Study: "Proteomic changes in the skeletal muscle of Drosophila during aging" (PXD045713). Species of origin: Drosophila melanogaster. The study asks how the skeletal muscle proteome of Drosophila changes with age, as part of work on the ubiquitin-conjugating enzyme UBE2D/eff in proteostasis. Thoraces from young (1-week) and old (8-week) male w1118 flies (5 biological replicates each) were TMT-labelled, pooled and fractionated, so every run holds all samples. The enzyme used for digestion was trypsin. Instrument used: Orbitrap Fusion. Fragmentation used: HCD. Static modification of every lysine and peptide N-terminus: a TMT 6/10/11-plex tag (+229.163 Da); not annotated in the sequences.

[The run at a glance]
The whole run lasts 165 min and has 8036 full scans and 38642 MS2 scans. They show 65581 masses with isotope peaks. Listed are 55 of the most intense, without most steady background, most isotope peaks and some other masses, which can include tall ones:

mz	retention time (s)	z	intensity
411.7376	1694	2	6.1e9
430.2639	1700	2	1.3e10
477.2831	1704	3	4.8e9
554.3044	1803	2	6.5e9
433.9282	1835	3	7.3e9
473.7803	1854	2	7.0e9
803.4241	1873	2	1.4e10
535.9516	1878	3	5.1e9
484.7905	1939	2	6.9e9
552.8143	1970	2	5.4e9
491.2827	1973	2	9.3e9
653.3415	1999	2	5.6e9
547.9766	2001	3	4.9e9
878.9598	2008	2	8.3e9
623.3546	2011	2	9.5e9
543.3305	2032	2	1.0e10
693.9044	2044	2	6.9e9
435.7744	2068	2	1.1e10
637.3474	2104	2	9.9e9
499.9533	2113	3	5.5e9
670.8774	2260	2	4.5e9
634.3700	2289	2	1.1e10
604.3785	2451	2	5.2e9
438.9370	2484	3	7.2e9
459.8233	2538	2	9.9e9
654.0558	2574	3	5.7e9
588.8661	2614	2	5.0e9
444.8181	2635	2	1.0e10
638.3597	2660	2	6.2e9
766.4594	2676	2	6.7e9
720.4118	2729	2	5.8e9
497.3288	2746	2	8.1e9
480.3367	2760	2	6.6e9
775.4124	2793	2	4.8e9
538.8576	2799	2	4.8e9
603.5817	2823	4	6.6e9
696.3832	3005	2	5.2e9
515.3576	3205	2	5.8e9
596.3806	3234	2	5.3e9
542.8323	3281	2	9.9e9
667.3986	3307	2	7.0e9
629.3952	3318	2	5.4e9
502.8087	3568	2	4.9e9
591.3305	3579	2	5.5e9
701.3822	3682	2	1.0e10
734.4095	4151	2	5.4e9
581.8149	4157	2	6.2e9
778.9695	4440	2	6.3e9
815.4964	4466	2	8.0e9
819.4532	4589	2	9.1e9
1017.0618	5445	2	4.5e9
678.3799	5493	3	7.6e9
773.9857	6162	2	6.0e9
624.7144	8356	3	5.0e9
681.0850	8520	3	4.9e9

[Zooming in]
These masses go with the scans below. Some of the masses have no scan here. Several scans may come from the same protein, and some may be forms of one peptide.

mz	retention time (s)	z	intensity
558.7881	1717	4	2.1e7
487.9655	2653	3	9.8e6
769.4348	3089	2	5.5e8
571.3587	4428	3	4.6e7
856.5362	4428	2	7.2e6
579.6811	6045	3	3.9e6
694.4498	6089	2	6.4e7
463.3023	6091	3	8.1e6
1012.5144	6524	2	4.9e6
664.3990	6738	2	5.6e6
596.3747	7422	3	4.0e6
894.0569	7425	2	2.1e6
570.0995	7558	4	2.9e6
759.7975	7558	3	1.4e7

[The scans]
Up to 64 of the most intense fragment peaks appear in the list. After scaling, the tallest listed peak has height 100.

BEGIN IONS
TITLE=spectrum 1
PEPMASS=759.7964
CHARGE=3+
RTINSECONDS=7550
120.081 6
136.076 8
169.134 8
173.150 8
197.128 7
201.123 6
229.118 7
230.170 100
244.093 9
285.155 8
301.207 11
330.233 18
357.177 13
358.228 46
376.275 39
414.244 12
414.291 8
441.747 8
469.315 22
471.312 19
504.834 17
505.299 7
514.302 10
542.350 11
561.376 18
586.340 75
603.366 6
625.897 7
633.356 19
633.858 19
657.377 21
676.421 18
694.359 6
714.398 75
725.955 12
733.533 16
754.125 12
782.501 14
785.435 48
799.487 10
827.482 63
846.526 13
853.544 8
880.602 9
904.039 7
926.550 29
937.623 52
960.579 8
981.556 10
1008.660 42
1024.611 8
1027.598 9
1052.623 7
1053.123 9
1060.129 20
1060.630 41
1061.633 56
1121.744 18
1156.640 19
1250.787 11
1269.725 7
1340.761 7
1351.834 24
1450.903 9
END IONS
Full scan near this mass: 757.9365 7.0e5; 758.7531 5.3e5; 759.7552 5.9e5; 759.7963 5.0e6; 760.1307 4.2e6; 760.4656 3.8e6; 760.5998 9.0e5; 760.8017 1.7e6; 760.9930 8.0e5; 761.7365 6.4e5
Rank 1: QLDQLVTELAGFKK
Confidence: 99%
Other contenders: none
Marked peaks:
376.275	y1
733.533	y2
880.602	y3
937.623	y4
469.315	y4^2+
1008.660	y5
504.834	y5^2+
1121.744	y6
561.376	y6^2+
1250.787	y7
625.897	y7^2+
1351.834	y8
676.421	y8^2+
1450.903	y9
725.955	y9^2+
782.501	y10^2+
846.526	y11^2+
904.039	y12^2+
960.579	y13^2+
358.228	b1
471.312	b2
586.340	b3
714.398	b4
827.482	b5
926.550	b6
1027.598	b7
1156.640	b8
1269.725	b9
1340.761	b10
330.233	a1
799.487	a5
754.125	parent-NH3^3+
201.123	int(VT)
229.118	int(LD)
244.093	int(DQ)
357.177	int(LDQ)
120.081	immonium F
230.170	whole tag

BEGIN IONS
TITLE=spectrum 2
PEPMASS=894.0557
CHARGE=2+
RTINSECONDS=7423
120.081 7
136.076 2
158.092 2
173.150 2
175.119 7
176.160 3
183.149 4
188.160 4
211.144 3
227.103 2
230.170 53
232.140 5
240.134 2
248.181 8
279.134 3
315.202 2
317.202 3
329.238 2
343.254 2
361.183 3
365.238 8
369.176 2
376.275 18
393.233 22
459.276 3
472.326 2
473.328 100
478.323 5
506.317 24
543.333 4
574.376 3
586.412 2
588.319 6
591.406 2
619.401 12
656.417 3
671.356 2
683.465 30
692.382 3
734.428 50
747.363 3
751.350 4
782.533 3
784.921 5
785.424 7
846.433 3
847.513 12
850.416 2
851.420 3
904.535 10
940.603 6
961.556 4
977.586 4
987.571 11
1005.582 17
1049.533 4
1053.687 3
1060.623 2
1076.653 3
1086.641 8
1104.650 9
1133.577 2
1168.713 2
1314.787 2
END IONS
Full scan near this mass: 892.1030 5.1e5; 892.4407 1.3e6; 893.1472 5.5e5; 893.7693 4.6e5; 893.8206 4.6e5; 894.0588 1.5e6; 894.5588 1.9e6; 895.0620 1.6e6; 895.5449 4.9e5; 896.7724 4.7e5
Rank 1: YLIDIGTVPIPK
Confidence: 99%
Other contenders: none
Marked peaks:
376.275	y1
473.328	y2
586.412	y3
683.465	y4
782.533	y5
940.603	y7
1053.687	y8
1168.713	y9
393.233	b1
506.317	b2
619.401	b3
734.428	b4
847.513	b5
904.535	b6
1005.582	b7
1104.650	b8
1314.787	b10
987.571	b7-H2O
1086.641	b8-H2O
365.238	a1
478.323	a2
591.406	a3
977.586	a7
1076.653	a8
183.149	int(PI-CO)
211.144	int(PI)
136.076	immonium Y
230.170	whole tag

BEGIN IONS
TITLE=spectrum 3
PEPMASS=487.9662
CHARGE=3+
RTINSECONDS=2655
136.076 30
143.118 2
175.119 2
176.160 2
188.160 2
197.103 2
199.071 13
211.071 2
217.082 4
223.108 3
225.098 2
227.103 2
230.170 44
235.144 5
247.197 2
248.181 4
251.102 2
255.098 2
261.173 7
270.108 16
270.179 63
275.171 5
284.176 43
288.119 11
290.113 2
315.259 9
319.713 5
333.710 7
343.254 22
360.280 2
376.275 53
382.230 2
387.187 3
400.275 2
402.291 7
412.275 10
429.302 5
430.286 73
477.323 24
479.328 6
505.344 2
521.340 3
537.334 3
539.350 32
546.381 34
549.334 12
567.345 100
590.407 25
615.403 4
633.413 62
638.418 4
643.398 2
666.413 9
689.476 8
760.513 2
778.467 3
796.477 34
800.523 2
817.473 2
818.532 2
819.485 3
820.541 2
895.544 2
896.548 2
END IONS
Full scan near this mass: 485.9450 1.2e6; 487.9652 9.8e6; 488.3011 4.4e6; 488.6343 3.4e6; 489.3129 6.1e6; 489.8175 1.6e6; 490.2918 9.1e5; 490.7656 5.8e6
Rank 1: LSHVYSGLK
Confidence: 99%
Other contenders: none
Marked peaks:
376.275	y1
546.381	y3
633.413	y4
796.477	y5
895.544	y6
343.254	b1
430.286	b2
567.345	b3
284.176	b3^2+
666.413	b4
333.710	b4^2+
615.403	y4-H2O
778.467	y5-H2O
412.275	b2-H2O
549.334	b3-H2O
275.171	b3-H2O^2+
315.259	a1
402.291	a2
539.350	a3
638.418	a4
197.103	int(SH-CO)
223.108	int(YS-CO)
225.098	int(SH)
251.102	int(YS)
136.076	immonium Y
230.170	whole tag

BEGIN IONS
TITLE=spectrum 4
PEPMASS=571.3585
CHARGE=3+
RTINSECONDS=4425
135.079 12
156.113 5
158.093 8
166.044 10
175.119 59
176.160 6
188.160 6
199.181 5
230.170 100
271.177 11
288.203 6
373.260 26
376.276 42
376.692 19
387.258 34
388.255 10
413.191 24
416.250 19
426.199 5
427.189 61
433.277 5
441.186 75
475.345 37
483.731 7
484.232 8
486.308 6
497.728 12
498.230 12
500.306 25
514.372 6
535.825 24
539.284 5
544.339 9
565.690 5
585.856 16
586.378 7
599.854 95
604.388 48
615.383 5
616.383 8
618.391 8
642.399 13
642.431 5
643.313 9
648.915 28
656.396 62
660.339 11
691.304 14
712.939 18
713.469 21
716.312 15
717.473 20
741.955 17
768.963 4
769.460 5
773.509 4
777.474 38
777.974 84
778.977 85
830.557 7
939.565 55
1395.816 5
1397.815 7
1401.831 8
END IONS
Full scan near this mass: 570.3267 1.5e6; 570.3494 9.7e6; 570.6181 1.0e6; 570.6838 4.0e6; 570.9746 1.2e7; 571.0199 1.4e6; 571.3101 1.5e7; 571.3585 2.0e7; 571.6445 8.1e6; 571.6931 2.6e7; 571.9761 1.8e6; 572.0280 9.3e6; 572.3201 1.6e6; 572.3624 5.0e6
Rank 1: WKPEAQLILR
Confidence: 99%
Other contenders: none
Marked peaks:
175.119	y1
288.203	y2
514.372	y4
642.431	y5
713.469	y6
939.565	y8
648.915	y9^2+
416.250	b1
773.509	b2
387.258	b2^2+
500.306	b4^2+
535.825	b5^2+
599.854	b6^2+
656.396	b7^2+
712.939	b8^2+
158.093	y1-NH3
271.177	y2-NH3
388.255	a1
565.690	parent-NH3^3+
426.199	int(PEAQ)
539.284	int(PEAQL)
230.170	whole tag

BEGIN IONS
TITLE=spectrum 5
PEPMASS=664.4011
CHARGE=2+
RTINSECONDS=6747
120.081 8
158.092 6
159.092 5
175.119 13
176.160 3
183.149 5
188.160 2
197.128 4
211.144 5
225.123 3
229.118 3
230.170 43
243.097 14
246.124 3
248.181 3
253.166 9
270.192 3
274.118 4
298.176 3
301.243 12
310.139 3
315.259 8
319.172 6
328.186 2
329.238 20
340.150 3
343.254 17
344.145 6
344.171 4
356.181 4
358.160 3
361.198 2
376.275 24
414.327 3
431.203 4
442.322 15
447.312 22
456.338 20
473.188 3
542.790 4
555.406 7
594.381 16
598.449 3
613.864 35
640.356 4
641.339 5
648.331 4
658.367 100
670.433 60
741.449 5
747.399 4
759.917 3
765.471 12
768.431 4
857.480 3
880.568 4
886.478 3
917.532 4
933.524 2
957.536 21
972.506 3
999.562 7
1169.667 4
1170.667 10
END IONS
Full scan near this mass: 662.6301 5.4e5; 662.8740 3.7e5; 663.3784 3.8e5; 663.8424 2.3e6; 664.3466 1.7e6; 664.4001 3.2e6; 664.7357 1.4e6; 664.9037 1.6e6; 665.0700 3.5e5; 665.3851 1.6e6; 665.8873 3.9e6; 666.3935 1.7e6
Rank 1: VIIDPLSWR
Confidence: 99%
Other contenders: none
Marked peaks:
175.119	y1
361.198	y2
658.367	y5
886.478	y7
999.562	y8
329.238	b1
442.322	b2
555.406	b3
670.433	b4
880.568	b6
158.092	y1-NH3
344.171	y2-NH3
431.203	y3-NH3
640.356	y5-H2O
641.339	y5-NH3
301.243	a1
414.327	a2
183.149	int(PL-CO)
211.144	int(PL)
229.118	int(ID)
246.124	int(SW-CO)
274.118	int(SW)
298.176	int(PLS)
159.092	immonium W
230.170	whole tag

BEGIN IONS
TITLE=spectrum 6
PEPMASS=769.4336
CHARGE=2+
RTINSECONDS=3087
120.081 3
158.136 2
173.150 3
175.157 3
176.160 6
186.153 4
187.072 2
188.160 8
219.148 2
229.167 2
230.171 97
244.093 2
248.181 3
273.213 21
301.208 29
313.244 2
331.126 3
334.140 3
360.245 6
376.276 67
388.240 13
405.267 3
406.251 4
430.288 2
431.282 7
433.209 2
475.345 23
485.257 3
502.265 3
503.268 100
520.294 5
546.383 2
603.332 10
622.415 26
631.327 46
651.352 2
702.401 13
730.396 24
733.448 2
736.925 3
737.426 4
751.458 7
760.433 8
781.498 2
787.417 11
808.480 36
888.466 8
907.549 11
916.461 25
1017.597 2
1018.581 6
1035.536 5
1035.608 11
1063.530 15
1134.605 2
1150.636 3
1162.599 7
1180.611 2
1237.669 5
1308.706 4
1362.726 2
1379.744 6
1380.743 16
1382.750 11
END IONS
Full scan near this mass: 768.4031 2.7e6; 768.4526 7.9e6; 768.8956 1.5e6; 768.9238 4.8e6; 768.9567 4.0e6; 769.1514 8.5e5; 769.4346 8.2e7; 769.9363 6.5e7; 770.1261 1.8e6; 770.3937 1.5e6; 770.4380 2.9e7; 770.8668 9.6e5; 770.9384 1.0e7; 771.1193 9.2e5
Rank 1: ASDQVGEFVK
Confidence: 99%
Other contenders: none
Marked peaks:
376.276	y1
475.345	y2
622.415	y3
751.458	y4
808.480	y5
907.549	y6
1035.608	y7
1150.636	y8
1237.669	y9
301.208	b1
388.240	b2
503.268	b3
631.327	b4
730.396	b5
787.417	b6
916.461	b7
1063.530	b8
1162.599	b9
733.448	y4-H2O
1017.597	y7-H2O
1018.581	y7-NH3
485.257	b3-H2O
273.213	a1
360.245	a2
603.332	a4
702.401	a5
888.466	a7
1035.536	a8
1134.605	a9
760.433	parent-H2O^2+
187.072	int(GE)
244.093	int(DQ)
331.126	int(SDQ)
334.140	int(GEF)
433.209	int(VGEF)
120.081	immonium F
230.171	whole tag

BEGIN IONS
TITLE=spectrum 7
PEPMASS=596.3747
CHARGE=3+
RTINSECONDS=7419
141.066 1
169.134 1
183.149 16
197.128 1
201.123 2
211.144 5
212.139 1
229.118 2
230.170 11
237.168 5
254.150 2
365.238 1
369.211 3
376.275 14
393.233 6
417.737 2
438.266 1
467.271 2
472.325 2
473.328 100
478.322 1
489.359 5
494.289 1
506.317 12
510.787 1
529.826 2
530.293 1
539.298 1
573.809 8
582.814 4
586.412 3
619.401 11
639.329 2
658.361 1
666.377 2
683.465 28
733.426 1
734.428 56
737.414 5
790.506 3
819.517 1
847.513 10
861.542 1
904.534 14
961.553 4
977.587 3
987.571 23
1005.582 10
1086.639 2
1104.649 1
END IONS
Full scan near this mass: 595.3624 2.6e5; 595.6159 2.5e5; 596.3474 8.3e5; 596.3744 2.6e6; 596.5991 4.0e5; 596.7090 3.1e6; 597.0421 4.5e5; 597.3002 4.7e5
The same neutral mass as scan 2, at another charge and at about the same time. Shared peaks include scan 2's b5, b6, b7, b8, y1, y2, y3 and y4.
Rank 1: YLIDIGTVPIPK
Confidence: 99%
Other contenders: none
Marked peaks:
376.275	y1
473.328	y2
237.168	y2^2+
586.412	y3
683.465	y4
393.233	b1
506.317	b2
619.401	b3
734.428	b4
847.513	b5
904.534	b6
1005.582	b7
1104.649	b8
987.571	b7-H2O
1086.639	b8-H2O
365.238	a1
478.322	a2
819.517	a5
977.587	a7
169.134	int(VP-CO)
183.149	int(PI-CO)
197.128	int(VP)
201.123	int(TV)
211.144	int(PI)
229.118	int(ID)
230.170	whole tag

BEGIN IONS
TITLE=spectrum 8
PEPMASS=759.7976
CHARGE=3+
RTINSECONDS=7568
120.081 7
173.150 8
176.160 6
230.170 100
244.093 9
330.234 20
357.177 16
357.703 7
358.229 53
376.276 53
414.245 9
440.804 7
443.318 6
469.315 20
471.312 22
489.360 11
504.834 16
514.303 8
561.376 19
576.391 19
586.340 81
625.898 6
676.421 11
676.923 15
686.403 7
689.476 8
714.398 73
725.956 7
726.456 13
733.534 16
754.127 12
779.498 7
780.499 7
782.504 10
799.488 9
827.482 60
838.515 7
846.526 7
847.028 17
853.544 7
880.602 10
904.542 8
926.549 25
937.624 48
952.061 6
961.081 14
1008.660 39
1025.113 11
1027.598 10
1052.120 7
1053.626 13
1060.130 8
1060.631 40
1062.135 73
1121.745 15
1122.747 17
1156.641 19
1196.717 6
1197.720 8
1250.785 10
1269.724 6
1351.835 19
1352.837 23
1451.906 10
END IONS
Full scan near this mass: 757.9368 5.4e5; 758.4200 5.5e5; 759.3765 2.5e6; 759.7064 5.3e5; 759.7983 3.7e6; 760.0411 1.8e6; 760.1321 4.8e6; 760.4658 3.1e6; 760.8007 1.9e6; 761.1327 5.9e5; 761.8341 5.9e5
Same precursor as scan 1 and at about the same time. Recurring here: scan 1's y6^2+, y7, y7^2+, y8, y8^2+, y9^2+, y10^2+ and y11^2+.
Rank 1: QLDQLVTELAGFKK
Confidence: 99%
Other contenders: none
Marked peaks:
376.276	y1
733.534	y2
880.602	y3
440.804	y3^2+
937.624	y4
469.315	y4^2+
1008.660	y5
504.834	y5^2+
1121.745	y6
561.376	y6^2+
1250.785	y7
625.898	y7^2+
1351.835	y8
676.421	y8^2+
725.956	y9^2+
782.504	y10^2+
846.526	y11^2+
358.229	b1
471.312	b2
586.340	b3
714.398	b4
827.482	b5
926.549	b6
1027.598	b7
1156.641	b8
1269.724	b9
952.061	y13-NH3^2+
330.234	a1
443.318	a2
686.403	a4
799.488	a5
754.127	parent-NH3^3+
244.093	int(DQ)
357.177	int(LDQ)
120.081	immonium F
230.170	whole tag
676.923	y8^2+ M+1
1122.747	y6 M+1
1352.837	y8 M+1

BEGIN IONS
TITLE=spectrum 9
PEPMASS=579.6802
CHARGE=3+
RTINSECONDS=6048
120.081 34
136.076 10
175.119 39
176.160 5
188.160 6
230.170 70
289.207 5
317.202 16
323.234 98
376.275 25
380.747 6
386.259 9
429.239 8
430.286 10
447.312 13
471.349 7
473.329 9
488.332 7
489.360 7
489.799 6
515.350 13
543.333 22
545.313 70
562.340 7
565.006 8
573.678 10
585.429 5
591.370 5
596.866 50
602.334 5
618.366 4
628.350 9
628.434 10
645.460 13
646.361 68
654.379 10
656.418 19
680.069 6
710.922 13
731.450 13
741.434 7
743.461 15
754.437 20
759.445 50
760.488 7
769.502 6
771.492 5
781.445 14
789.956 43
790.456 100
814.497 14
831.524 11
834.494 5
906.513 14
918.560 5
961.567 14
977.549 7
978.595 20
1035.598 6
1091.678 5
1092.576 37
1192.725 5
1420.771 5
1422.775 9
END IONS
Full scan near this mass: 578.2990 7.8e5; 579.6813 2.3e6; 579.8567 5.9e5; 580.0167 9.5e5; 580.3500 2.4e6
Rank 1: SLDTIFADLKR
Confidence: 99%
Other contenders: none
Marked peaks:
175.119	y1
645.460	y3
323.234	y3^2+
760.488	y4
380.747	y4^2+
831.524	y5
978.595	y6
489.799	y6^2+
1091.678	y7
1192.725	y8
596.866	y8^2+
654.379	y9^2+
710.922	y10^2+
317.202	b1
430.286	b2
545.313	b3
646.361	b4
759.445	b5
906.513	b6
977.549	b7
1092.576	b8
515.350	y2-NH3
628.434	y3-NH3
743.461	y4-NH3
814.497	y5-NH3
961.567	y6-NH3
628.350	b4-H2O
741.434	b5-H2O
289.207	a1
618.366	a4
731.450	a5
573.678	parent-H2O^3+
471.349	int(LK)
120.081	immonium F
230.170	whole tag

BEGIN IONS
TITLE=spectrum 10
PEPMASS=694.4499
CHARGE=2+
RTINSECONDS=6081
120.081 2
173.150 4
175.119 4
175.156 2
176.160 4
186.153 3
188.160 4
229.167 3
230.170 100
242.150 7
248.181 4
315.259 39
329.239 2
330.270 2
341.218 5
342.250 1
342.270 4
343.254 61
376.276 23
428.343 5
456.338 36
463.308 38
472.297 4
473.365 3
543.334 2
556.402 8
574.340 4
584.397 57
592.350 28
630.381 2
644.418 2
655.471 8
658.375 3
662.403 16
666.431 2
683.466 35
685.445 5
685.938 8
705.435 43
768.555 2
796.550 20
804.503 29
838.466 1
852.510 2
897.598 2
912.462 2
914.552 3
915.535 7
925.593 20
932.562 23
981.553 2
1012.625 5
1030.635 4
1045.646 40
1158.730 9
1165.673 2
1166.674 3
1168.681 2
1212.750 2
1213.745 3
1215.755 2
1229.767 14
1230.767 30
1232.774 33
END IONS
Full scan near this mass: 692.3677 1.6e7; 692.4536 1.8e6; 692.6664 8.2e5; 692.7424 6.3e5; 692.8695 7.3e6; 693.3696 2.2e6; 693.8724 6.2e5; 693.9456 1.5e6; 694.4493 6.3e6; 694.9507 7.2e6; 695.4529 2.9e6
Rank 1: ILQVLESK
Confidence: 99%
Other contenders: none
Marked peaks:
376.276	y1
463.308	y2
592.350	y3
705.435	y4
804.503	y5
932.562	y6
1045.646	y7
343.254	b1
456.338	b2
584.397	b3
683.466	b4
796.550	b5
925.593	b6
1012.625	b7
574.340	y3-H2O
914.552	y6-H2O
915.535	y6-NH3
315.259	a1
428.343	a2
556.402	a3
655.471	a4
768.555	a5
897.598	a6
685.445	parent-H2O^2+
685.938	parent-NH3^2+
242.150	int(LQ)
341.218	int(LQV)
230.170	whole tag

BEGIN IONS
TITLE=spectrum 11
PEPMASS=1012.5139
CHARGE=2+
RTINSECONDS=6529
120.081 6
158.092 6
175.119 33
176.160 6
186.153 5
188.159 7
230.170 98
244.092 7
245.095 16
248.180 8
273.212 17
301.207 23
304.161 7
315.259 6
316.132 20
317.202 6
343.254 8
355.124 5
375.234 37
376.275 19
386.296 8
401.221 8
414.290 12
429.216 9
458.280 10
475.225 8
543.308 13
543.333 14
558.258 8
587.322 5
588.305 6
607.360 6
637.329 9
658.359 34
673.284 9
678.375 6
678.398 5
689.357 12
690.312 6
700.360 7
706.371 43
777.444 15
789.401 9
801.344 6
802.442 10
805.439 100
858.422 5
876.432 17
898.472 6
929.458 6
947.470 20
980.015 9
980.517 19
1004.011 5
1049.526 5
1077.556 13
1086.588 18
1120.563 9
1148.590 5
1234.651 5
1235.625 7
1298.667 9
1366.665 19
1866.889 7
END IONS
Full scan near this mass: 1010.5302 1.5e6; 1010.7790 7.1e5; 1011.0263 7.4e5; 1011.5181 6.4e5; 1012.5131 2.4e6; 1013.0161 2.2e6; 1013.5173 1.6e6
Rank 1: ALEDMSAPLTEFDSIR
Confidence: 99%
Other contenders: none
Marked peaks:
175.119	y1
375.234	y3
637.329	y5
1077.556	y9
1148.590	y10
1235.625	y11
1366.665	y12
301.207	b1
414.290	b2
543.333	b3
658.359	b4
789.401	b5
876.432	b6
947.470	b7
158.092	y1-NH3
858.422	b6-H2O
929.458	b7-H2O
273.212	a1
386.296	a2
588.305	int(PLTEF)
120.081	immonium F
230.170	whole tag

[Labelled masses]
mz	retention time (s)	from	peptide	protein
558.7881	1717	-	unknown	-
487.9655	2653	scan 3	LSHVYSGLK	GH25853p (Q9VIU8)
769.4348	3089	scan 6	ASDQVGEFVK	Adsl
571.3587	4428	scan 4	WKPEAQLILR	GH25853p (Q9VIU8)
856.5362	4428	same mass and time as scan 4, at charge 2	WKPEAQLILR	GH25853p (Q9VIU8)
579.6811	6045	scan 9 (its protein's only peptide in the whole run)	SLDTIFADLKR	AGO2 (rests on one peptide)
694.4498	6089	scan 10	ILQVLESK	GH25853p (Q9VIU8)
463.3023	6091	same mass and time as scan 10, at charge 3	ILQVLESK	GH25853p (Q9VIU8)
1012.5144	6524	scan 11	ALEDMSAPLTEFDSIR	bark
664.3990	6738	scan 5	VIIDPLSWR	bark
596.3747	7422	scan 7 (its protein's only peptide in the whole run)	YLIDIGTVPIPK	IP08405p (Q4V4R8) (rests on one peptide)
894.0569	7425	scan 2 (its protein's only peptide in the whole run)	YLIDIGTVPIPK	IP08405p (Q4V4R8) (rests on one peptide)
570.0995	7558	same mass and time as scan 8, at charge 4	QLDQLVTELAGFKK	Adsl
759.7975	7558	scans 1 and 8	QLDQLVTELAGFKK	Adsl

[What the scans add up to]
- Scans 1, 6 and 8: 2 peptides of Adenylosuccinate lyase (Adsl, Q95SP9). These scans cover residues 216-229 and 448-457 of its 481 residues.
- Scans 3, 4 and 10: 3 peptides of GH25853p (Dmel\CG10132, Q9VIU8). These scans cover residues 376-384, 505-514 and 708-715 of its 1361 residues.
- Scans 5 and 11: 2 peptides of Protein bark beetle (bark, M9NDE3). These scans cover residues 1898-1913 and 2704-2712 of its 3123 residues.